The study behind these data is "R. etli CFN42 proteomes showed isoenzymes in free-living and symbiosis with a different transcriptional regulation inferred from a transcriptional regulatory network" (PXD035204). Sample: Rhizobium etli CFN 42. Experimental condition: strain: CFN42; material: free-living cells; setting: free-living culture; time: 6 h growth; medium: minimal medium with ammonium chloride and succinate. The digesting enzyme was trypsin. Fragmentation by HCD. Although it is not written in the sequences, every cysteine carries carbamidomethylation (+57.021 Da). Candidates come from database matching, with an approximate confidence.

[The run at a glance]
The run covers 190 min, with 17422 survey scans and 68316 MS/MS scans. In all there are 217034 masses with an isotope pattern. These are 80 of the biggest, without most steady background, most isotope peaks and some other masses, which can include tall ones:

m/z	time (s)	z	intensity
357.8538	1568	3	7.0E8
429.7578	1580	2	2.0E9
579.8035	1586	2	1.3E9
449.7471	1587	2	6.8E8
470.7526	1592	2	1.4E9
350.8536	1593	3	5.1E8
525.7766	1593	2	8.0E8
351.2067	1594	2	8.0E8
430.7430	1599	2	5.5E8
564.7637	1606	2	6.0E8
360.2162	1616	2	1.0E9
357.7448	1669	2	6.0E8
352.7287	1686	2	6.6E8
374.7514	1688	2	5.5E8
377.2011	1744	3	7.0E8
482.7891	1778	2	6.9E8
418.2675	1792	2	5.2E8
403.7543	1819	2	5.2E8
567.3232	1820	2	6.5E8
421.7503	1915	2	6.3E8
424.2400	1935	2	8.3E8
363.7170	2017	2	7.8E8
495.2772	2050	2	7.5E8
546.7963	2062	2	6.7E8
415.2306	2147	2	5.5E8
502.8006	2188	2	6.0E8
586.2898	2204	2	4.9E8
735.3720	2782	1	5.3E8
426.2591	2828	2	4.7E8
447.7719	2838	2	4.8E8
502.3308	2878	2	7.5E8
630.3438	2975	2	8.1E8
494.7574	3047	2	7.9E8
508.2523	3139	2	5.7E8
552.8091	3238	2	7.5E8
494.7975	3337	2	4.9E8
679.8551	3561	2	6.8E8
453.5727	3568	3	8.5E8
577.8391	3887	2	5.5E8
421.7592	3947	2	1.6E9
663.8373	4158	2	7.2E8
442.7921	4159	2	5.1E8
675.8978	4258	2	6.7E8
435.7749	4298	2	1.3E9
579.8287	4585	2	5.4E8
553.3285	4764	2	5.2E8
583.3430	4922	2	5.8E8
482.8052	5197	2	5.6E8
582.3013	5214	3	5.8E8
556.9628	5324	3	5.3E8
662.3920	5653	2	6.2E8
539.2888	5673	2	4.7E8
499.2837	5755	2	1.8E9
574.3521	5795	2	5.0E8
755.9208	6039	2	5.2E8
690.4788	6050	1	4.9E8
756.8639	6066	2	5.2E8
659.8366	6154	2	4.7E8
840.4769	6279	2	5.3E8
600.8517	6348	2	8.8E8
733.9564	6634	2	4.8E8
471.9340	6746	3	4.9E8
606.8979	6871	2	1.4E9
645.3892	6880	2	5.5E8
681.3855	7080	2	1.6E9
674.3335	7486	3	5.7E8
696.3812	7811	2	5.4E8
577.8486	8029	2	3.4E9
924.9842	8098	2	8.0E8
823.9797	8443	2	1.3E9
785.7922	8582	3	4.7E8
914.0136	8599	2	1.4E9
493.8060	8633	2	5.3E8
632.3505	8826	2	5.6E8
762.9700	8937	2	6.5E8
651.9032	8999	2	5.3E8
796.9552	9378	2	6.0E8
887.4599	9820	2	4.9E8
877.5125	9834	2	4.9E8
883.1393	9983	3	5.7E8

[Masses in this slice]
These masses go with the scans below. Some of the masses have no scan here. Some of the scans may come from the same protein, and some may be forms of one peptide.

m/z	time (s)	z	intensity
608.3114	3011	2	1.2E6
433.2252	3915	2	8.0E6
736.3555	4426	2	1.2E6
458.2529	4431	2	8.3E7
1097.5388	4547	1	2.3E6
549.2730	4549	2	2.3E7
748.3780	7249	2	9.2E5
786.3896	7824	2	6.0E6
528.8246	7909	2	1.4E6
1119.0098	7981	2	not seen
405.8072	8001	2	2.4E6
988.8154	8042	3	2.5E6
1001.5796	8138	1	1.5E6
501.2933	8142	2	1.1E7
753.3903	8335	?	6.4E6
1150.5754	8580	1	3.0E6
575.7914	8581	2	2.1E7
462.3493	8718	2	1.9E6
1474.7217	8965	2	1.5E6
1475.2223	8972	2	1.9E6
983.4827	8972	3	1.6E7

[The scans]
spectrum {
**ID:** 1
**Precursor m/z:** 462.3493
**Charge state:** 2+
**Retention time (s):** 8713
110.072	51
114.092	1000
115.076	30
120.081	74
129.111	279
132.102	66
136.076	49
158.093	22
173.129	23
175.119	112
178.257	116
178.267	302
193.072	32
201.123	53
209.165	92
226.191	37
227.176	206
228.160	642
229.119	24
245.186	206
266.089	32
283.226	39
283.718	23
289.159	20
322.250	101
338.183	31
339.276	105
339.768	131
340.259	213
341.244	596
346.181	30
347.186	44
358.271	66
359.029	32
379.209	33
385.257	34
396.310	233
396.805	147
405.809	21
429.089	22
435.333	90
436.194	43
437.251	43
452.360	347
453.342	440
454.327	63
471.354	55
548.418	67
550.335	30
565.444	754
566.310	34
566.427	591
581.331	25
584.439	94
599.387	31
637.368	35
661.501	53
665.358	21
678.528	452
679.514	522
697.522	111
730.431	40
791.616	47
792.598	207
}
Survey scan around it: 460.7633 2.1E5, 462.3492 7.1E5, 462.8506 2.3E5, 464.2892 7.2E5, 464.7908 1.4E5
Best hit: LLILLILI
How sure: 0.25
Not ruled out: ILLLLLLL [0.25]; LLLIILIL [0.25]; LLIILILI [0.25]
Peak assignments under the best match:
114.092: y1-H2O+
566.427: b5+
679.514: b6+
453.342: b4+
340.259: b3+
792.598: b7+
227.176: b2+
245.186: y2+
697.522: y6+
322.250: b3-H2O+
584.439: y5+
209.165: b2-H2O+
435.333: b4-H2O+
548.418: b5-H2O+
132.102: y1+
358.271: y3+
471.354: y4+
661.501: b6-H2O+

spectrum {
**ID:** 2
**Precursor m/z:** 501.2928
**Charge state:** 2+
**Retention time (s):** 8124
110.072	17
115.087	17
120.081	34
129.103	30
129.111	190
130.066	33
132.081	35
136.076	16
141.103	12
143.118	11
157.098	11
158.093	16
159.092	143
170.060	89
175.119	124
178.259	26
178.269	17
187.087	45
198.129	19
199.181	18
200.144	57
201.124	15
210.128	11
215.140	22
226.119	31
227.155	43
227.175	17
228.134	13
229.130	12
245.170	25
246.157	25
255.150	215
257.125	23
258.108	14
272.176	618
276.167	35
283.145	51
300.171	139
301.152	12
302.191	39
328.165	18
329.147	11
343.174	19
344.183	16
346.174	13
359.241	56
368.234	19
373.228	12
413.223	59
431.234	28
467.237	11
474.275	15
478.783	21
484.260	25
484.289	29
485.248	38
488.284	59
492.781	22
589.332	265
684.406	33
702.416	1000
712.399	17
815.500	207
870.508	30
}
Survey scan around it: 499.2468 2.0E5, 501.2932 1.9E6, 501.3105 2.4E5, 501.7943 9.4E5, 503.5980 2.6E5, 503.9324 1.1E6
Best hit: WILTELAR
How sure: 0.99
Peak assignments:
702.416: y6+
272.176: a2+
589.332: y5+
815.500: y7+
159.092: imm(W)
300.171: b2+
175.119: y1+
488.284: y4+
359.241: y3+
684.406: y6-H2O+
246.157: y2+
215.140: internal LT
492.781: prec-NH3++
199.181: internal IL-CO
227.175: internal IL
158.093: y1-NH3+
344.183: internal LTE
229.130: y2-NH3+

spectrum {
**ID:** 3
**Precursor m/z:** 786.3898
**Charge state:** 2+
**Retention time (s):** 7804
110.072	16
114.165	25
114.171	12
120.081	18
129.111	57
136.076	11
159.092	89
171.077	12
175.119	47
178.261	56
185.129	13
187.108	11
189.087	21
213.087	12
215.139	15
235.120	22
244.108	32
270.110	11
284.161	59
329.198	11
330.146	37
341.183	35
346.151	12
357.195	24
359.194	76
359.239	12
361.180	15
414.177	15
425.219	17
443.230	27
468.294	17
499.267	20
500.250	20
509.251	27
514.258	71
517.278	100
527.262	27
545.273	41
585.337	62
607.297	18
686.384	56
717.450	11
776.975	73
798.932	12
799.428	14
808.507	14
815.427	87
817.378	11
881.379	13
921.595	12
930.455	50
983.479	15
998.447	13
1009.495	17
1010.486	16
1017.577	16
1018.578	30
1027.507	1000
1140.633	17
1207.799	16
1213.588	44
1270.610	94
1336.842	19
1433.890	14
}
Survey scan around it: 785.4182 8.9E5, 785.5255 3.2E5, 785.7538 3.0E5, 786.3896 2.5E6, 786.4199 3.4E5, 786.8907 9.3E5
Best hit: STLGWPDETPELAR
How sure: 0.99
Peak assignments:
1027.507: y9+
517.278: a5+
1270.610: y11+
159.092: imm(W)
815.427: y7+
359.194: b4+
514.258: y9++
585.337: y5+
284.161: b3-H2O+
686.384: y6+
930.455: y8+
175.119: y1+
1213.588: y10+
545.273: b5+
341.183: b4-H2O+
244.108: internal GW
527.262: b5-H2O+
357.195: internal LGW
189.087: b2+
607.297: y10++
1009.495: y9-H2O+
1010.486: y9-NH3+
215.139: internal TL
185.129: internal LA
359.239: y3+
213.087: internal PD
171.077: b2-H2O+

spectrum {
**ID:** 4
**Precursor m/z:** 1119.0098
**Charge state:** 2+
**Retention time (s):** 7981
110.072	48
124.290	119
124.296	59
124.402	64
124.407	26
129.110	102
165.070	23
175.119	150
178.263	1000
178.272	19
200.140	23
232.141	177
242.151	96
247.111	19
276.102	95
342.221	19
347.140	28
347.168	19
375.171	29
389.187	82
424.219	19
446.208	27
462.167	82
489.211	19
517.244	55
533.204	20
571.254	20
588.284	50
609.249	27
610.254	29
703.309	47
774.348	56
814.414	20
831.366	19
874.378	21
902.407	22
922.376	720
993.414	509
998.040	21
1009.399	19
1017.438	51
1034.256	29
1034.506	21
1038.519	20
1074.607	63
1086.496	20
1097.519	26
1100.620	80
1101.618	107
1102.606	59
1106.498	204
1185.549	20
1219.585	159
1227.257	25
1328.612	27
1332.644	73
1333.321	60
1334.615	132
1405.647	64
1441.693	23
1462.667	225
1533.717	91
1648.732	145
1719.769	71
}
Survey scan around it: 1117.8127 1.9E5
Best hit: no peptide assigned

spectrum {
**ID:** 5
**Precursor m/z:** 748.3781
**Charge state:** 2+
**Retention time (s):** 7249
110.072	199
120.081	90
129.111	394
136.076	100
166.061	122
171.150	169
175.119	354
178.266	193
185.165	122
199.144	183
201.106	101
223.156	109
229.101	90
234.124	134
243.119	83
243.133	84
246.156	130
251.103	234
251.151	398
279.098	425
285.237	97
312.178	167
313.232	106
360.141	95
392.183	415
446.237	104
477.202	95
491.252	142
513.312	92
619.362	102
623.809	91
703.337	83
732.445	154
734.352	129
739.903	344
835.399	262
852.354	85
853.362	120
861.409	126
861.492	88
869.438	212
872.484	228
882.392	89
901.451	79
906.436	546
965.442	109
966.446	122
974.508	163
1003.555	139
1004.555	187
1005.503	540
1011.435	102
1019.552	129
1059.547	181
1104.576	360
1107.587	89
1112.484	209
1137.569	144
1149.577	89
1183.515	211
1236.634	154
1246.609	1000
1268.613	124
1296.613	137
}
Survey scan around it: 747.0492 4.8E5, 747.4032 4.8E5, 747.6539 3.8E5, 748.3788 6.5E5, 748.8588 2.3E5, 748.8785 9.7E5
Best hit: DYIVVATTRPETM
How sure: 0.99
Peak assignments:
906.436: y8+
1005.503: y9+
279.098: b2+
392.183: b3+
1104.576: y10+
835.399: y7+
251.103: y2+
491.252: b4+
1019.552: b9+
734.352: y6+
136.076: imm(Y)
477.202: y4+

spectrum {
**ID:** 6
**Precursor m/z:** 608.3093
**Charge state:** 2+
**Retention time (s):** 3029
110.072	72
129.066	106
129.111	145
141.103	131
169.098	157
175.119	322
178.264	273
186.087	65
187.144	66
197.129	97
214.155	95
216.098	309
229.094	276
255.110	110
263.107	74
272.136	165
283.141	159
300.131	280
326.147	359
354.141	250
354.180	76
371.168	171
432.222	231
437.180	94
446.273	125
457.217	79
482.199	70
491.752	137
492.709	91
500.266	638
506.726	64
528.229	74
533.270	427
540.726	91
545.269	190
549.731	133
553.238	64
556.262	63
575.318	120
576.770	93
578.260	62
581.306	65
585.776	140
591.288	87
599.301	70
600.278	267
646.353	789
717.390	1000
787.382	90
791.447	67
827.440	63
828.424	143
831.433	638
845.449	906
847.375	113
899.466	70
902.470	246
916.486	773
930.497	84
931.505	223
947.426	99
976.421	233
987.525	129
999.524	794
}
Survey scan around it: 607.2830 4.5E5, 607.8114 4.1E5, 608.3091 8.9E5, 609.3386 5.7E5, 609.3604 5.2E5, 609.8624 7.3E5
Best hit: GGNAAQALTGAER
How sure: 0.99
Peak assignments:
717.390: y7+
845.449: y8+
646.353: y6+
916.486: y9+
533.270: y5+
175.119: y1+
300.131: b4+
229.094: b3+
354.141: b5-NH3+
432.222: y4+
371.168: b5+
272.136: a4+
828.424: y8-NH3+
987.525: y10+
129.066: internal GA
482.199: b6-NH3+
899.466: y9-NH3+
599.301: prec-H2O++
186.087: internal NA
553.238: b7-NH3+
827.440: y8-H2O+

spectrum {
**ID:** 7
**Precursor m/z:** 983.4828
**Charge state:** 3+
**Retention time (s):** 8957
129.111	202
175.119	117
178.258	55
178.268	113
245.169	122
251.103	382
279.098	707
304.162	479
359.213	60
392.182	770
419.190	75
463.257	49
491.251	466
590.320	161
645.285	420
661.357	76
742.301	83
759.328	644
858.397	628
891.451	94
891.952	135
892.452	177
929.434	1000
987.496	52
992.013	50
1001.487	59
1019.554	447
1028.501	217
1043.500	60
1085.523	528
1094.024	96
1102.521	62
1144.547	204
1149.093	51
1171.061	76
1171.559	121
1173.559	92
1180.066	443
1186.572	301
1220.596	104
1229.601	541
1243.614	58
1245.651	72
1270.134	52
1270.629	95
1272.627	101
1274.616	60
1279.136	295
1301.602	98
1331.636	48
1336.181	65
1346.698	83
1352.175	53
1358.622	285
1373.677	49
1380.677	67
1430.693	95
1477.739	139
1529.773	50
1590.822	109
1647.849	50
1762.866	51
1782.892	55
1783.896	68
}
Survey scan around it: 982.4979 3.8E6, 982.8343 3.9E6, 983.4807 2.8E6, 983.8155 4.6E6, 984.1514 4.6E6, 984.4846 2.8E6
Compared with scan 5, the neutral mass is about 1452.68 Da heavier. The peaks in common include that scan's b2+, b3+, b4+ and b9+.
Best hit: DYIVVATTRPETMLGDTGVAVNPEDER
How sure: 0.99
Peak assignments:
929.434: y8+
392.182: b3+
279.098: b2+
759.328: y6+
858.397: y7+
1229.601: y23++
1085.523: y10+
304.162: y2+
491.251: b4+
1019.554: b9+
1180.066: y22++
645.285: y5+
251.103: a2+
1186.572: y11+
1279.136: y24++
1358.622: y13+
1028.501: y9+
1144.547: y21++
590.320: b5+
1477.739: b13+
1171.559: y22-NH3++
175.119: y1+
1590.822: b14+
1220.596: y23-H2O++
1301.602: y12+
1094.024: y20++
1270.629: y24-NH3++
1346.698: b12+
742.301: y6-NH3+
661.357: b6+
1171.061: y22-H2O++
419.190: y3+
1245.651: b11+
1043.500: y19++
1270.134: y24-H2O++
1762.866: b16+
1647.849: b15+
463.257: a4+

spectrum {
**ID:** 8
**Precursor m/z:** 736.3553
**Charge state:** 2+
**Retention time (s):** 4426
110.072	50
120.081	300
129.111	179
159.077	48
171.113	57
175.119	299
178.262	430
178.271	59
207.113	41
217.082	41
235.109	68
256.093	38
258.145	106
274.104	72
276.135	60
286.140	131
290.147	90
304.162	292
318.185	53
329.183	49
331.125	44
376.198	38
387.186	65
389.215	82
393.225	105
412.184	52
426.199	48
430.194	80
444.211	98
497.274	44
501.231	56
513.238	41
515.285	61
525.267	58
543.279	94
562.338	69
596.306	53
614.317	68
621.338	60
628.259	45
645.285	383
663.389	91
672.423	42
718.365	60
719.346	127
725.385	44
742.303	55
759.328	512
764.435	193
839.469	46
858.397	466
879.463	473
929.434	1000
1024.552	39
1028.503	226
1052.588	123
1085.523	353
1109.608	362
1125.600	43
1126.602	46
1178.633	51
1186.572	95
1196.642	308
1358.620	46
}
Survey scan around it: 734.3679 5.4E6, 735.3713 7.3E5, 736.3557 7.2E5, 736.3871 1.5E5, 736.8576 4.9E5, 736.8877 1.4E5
Relative to scan 7, this peptide measures about 1476.73 Da lighter. Recurring here: scan 7's y5+, y6+, y7+, y8+, y9+, y10+, y11+ and y13+. Moved by the same mass: scan 7's b15+ to 171.113 (b2+ here), b16+ to 286.140 (b3+ here).
Best hit: LGDTGVAVNPEDER
How sure: 0.99
Peak assignments:
929.434: y8+
759.328: y6+
858.397: y7+
645.285: y5+
1085.523: y10+
175.119: y1+
304.162: y2+
1028.503: y9+
286.140: b3+
258.145: a3+
444.211: b5+
1186.572: y11+
543.279: b6+
274.104: internal GDT
614.317: b7+
387.186: b4+
515.285: a6+
525.267: b6-H2O+
171.113: b2+
742.303: y6-NH3+
596.306: b7-H2O+
329.183: internal TGVA
426.199: b5-H2O+
159.077: internal TG
1358.620: y13+
628.259: y5-NH3+
331.125: internal GDTG
217.082: internal DT
256.093: internal GDT-H2O

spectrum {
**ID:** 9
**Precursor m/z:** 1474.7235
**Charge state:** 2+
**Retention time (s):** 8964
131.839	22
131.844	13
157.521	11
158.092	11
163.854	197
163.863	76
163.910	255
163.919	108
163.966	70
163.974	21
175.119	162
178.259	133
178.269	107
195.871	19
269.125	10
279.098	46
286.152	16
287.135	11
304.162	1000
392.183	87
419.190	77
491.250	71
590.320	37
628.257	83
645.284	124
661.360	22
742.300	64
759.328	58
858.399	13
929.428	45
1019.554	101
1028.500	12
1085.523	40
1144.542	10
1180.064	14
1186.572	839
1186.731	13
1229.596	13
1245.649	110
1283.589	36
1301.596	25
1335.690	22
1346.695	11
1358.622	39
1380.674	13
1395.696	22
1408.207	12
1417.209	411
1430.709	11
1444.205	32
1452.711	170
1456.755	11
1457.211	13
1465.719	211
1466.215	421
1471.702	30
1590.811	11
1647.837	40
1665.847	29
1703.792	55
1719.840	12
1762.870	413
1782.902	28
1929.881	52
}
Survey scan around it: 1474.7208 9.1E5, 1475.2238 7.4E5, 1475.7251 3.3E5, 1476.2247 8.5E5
Same neutral mass as scan 7, in a different charge state and at about the same time. The peaks in common include scan 7's y9+, y10+, y11+, y12+, y13+, y21++, y22++ and y23++.
Best hit: DYIVVATTRPETMLGDTGVAVNPEDER
How sure: 0.99
Peak assignments:
304.162: y2+
1186.572: y11+
1466.215: prec-NH3++
1762.870: b16+
1417.209: y26++
1465.719: prec-H2O++
175.119: y1+
645.284: y5+
1245.649: b11+
1019.554: b9+
392.183: b3+
628.257: y5-NH3+
419.190: y3+
491.250: b4+
742.300: y6-NH3+
759.328: y6+
1703.792: y16+
1929.881: y18+
279.098: b2+
929.428: y8+
1085.523: y10+
1647.837: b15+
1358.622: y13+
590.320: b5+
1283.589: y12-H2O+
1471.702: y14+
1301.596: y12+
661.360: b6+
286.152: y2-H2O+
1180.064: y22++
1229.596: y23++
858.399: y7+
1028.500: y9+
1408.207: y26-H2O++
1346.695: b12+
287.135: y2-NH3+
1590.811: b14+
158.092: y1-NH3+
1144.542: y21++

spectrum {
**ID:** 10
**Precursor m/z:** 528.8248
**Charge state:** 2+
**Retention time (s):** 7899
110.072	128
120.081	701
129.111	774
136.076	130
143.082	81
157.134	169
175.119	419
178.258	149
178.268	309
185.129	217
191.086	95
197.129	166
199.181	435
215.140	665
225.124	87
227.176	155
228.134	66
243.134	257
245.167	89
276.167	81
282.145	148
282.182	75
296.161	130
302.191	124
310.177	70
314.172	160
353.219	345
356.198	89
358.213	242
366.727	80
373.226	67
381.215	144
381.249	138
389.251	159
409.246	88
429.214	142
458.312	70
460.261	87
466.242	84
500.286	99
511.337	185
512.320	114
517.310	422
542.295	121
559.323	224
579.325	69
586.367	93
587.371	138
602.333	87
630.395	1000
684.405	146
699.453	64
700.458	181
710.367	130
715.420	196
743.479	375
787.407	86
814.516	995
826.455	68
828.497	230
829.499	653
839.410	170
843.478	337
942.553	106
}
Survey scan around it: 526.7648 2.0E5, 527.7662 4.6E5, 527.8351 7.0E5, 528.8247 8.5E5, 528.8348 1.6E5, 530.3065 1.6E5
Best hit: EIAILQLTR
How sure: 0.99
Peak assignments:
630.395: y5+
814.516: y7+
215.140: a2+
517.310: y4+
175.119: y1+
743.479: y6+
243.134: b2+
314.172: b3+
389.251: y3+
296.161: b3-H2O+
500.286: y4-NH3+
409.246: b4-H2O+
225.124: b2-H2O+
276.167: y2+
Probably mixed in: LIEIQALVR, 2+, precursor 527.84. Ions: b2+ 227.176, y4+ 458.312, y5+ 586.367, y6+ 699.453, y7+ 828.497

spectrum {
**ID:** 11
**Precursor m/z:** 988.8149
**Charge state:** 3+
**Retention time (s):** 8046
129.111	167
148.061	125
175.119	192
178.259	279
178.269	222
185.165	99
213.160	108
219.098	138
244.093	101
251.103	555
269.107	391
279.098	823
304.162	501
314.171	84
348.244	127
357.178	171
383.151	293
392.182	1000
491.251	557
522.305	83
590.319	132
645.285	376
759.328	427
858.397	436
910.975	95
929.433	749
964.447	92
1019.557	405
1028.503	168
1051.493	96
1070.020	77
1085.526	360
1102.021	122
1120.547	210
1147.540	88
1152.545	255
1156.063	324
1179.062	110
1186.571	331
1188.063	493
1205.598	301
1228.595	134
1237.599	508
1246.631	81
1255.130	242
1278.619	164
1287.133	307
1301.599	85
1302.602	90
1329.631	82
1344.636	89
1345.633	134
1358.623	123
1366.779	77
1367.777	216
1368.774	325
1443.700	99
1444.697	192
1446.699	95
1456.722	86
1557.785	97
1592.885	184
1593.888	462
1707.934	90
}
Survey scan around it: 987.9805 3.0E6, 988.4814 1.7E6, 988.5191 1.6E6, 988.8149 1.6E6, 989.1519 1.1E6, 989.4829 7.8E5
Against scan 9, this peptide measures about 15.99 Da heavier. Recurring here: scan 9's y6+, y7+, y8+, y9+, y10+, y11+, y12+ and y13+. Moved by the same mass, divided by the ion's charge: scan 9's y21++ to 1152.545, y22++ to 1188.063, y23++ to 1237.599.
Best hit: DYIVVATTRPETM(ox)LGDTGVAVNPEDER
How sure: 0.99
Peak assignments:
392.182: b3+
279.098: b2+
929.433: y8+
491.251: b4+
251.103: a2+
1237.599: y23++
304.162: y2+
1188.063: y22++
858.397: y7+
759.328: y6+
1019.557: b9+
645.285: y5+
1085.526: y10+
1186.571: y11+
1156.063: y22-CH4SO++
1287.133: y24++
1205.598: y23-CH4SO++
1152.545: y21++
1255.130: y24-CH4SO++
1120.547: y21-CH4SO++
175.119: y1+
1028.503: y9+
1278.619: y24-NH3++
1228.595: y23-H2O++
590.319: b5+
1358.623: y13+
1102.021: y20++
1179.062: y22-H2O++
213.160: internal IV
185.165: internal IV-CO
1051.493: y19++
964.447: y18-H2O++
1302.602: y12+ M+1
1301.599: y12+
1070.020: y20-CH4SO++

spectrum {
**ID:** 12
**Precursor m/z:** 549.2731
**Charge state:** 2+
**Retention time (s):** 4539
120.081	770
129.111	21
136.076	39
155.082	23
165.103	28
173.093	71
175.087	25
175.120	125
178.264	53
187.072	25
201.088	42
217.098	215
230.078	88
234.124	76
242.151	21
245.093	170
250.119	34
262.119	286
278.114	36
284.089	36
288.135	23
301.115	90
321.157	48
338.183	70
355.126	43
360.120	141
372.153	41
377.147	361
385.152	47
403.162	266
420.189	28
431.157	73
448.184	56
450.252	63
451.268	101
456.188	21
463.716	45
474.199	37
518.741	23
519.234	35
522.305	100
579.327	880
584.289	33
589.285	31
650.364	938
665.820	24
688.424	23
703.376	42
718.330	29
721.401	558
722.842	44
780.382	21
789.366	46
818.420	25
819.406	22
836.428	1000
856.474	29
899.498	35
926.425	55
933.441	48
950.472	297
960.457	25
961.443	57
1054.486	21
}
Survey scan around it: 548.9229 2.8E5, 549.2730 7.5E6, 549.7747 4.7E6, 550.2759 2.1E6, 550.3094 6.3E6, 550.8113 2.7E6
Best hit: FNDAAGALYR
How sure: 0.99
Peak assignments:
836.428: y8+
650.364: y6+
579.327: y5+
120.081: imm(F)
721.401: y7+
377.147: b3+
950.472: y9+
262.119: b2+
245.093: b2-NH3+
360.120: b3-NH3+
175.120: y1+
451.268: y3+
522.305: y4+
301.115: internal NDA
230.078: internal ND
234.124: a2+
431.157: b4-NH3+
338.183: y2+
448.184: b4+
321.157: y2-NH3+
933.441: y9-NH3+
372.153: internal NDAA
136.076: imm(Y)
420.189: a4+
818.420: y8-H2O+
187.072: internal DA
819.406: y8-NH3+
242.151: internal GAL

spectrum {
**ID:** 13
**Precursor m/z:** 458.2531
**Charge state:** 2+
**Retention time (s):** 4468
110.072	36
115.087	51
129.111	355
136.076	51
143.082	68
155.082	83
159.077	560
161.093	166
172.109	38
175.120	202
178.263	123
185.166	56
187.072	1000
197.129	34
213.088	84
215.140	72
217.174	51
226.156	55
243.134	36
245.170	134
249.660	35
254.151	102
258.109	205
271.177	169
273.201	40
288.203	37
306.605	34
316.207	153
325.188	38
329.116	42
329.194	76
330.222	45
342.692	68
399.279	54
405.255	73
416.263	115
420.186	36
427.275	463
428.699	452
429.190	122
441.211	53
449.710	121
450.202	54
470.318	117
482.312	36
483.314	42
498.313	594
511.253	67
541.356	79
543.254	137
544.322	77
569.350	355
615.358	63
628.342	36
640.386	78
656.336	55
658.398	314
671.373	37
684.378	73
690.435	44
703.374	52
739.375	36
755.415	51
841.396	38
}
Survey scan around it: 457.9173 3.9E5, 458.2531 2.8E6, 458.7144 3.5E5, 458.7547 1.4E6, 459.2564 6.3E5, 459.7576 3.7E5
Best hit: none found

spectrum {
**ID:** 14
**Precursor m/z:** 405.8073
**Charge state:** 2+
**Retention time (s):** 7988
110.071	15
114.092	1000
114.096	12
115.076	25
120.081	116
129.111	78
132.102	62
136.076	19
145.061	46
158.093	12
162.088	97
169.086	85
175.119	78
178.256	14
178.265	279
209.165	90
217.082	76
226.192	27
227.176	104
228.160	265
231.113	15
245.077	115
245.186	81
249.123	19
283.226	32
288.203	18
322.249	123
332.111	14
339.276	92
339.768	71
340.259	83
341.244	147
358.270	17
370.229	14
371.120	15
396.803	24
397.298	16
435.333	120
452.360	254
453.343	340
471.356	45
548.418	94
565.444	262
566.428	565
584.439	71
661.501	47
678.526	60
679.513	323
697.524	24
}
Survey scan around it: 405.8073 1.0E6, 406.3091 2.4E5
Best hit: LLILLIL
How sure: 0.10
Not ruled out: LLLLLLL [0.10]; LILLILI [0.10]; ILLLLLL [0.10]; anything else [0.60]
Peak assignments under the best match:
114.092: y1-H2O+
566.428: b5+
453.343: b4+
679.513: b6+
322.249: b3-H2O+
435.333: b4-H2O+
227.176: b2+
548.418: b5-H2O+
209.165: b2-H2O+
340.259: b3+
245.186: y2+
584.439: y5+
132.102: y1+
661.501: b6-H2O+
471.356: y4+
396.803: prec-H2O++
697.524: y6+
358.270: y3+
397.298: prec-NH3++

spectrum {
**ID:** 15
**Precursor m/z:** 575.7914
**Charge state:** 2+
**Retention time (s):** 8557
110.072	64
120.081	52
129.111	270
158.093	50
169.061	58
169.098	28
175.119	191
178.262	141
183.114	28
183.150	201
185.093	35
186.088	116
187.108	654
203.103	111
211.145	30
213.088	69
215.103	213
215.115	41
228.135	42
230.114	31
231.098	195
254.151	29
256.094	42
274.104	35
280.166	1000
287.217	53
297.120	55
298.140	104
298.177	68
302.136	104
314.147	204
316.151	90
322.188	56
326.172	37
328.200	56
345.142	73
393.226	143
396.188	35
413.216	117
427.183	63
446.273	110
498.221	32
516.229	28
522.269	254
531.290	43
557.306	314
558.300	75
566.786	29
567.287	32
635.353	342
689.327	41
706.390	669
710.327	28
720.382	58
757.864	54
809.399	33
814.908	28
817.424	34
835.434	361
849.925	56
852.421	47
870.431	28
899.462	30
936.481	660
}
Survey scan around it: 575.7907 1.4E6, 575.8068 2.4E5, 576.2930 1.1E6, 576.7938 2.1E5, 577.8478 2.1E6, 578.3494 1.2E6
Best hit: DVTEALEAFR
How sure: 0.99
Peak assignments:
706.390: y6+
936.481: y8+
187.108: a2+
835.434: y7+
635.353: y5+
522.269: y4+
215.103: b2+
231.098: internal TE
175.119: y1+
393.226: y3+
203.103: internal TE-CO
298.140: b3-H2O+
302.136: internal TEA
316.151: b3+
213.088: internal TE-H2O
427.183: b4-H2O+
322.188: y2+
120.081: imm(F)
158.093: y1-NH3+
817.424: y7-H2O+
498.221: b5-H2O+
567.287: prec-H2O++ M+1
566.786: prec-H2O++
516.229: b5+

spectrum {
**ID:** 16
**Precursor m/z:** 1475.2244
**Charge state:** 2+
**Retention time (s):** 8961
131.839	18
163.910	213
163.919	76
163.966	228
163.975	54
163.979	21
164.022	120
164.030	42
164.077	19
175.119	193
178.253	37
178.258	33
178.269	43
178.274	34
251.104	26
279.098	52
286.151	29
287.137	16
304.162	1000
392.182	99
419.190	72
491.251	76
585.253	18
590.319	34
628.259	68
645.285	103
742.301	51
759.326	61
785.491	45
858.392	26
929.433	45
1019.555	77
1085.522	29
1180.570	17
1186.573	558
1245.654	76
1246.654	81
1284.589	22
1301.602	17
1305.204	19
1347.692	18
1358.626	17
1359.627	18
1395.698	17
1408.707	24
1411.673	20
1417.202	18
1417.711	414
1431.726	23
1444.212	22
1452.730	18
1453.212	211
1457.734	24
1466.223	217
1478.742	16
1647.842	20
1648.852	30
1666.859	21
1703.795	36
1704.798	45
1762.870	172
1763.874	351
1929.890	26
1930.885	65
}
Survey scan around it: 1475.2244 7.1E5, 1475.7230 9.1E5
Best hit: DYIVVATTRPETMLGDTGVAVNPEDER picked at isotope +1
How sure: 0.99
Peak assignments:
304.162: y2+
1186.573: y11+
1417.711: y26++ M+1
1763.874: b16+ M+1
175.119: y1+
1762.870: b16+
645.285: y5+
392.182: b3+
1246.654: b11+ M+1
1019.555: b9+
1245.654: b11+
491.251: b4+
419.190: y3+
628.259: y5-NH3+
1930.885: y18+ M+1
759.326: y6+
279.098: b2+
742.301: y6-NH3+
929.433: y8+
1704.798: y16+ M+1
1703.795: y16+
590.319: b5+
1648.852: b15+ M+1
286.151: y2-H2O+
1085.522: y10+
1929.890: y18+
251.104: a2+
858.392: y7+
1408.707: y26-NH3++
1647.842: b15+
1417.202: y26++
1359.627: y13+ M+1
1358.626: y13+
1301.602: y12+
287.137: y2-NH3+

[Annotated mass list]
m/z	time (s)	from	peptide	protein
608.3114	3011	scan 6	GGNAAQALTGAER	Uncharacterized protein (Q2K8H8)
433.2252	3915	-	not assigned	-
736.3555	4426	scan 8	LGDTGVAVNPEDER	valS
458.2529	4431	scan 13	not assigned	-
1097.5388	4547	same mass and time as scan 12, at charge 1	FNDAAGALYR	valS
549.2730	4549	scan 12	FNDAAGALYR	valS
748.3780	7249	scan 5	DYIVVATTRPETM	valS
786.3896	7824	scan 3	STLGWPDETPELAR	valS
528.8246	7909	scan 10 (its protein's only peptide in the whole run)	EIAILQLTR	ugpBch1 (rests on one peptide)
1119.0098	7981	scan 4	not assigned	-
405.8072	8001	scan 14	LLILLIL (only a guess)	Uncharacterized protein (Q2K8H8), if the peptide is right
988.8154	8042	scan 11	DYIVVATTRPETM(ox)LGDTGVAVNPEDER	valS
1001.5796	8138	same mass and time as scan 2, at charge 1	WILTELAR	valS
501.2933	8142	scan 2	WILTELAR	valS
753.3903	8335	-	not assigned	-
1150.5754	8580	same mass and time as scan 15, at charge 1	DVTEALEAFR	valS
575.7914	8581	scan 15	DVTEALEAFR	valS
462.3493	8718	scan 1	LLILLILI (I or L uncertain)	Uncharacterized protein (Q2K8H8)
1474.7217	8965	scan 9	DYIVVATTRPETMLGDTGVAVNPEDER	valS
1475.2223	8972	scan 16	DYIVVATTRPETMLGDTGVAVNPEDER picked at isotope +1	valS
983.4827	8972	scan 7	DYIVVATTRPETMLGDTGVAVNPEDER	valS

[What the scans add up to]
- Scans 1 and 6: 2 peptides of Uncharacterized protein (RHE_CH02074, Q2K8H8). These scans cover residues 40-47 and 371-383 of its 430 residues. Scan 14 may belong here too.
- Scans 2, 3, 5, 7, 8, 9, 11, 12, 15 and 16: 7 peptides of Valine--tRNA ligase (valS, Q2K982). These scans cover residues 232-258, 522-535, 675-682 and 686-705 of its 947 residues.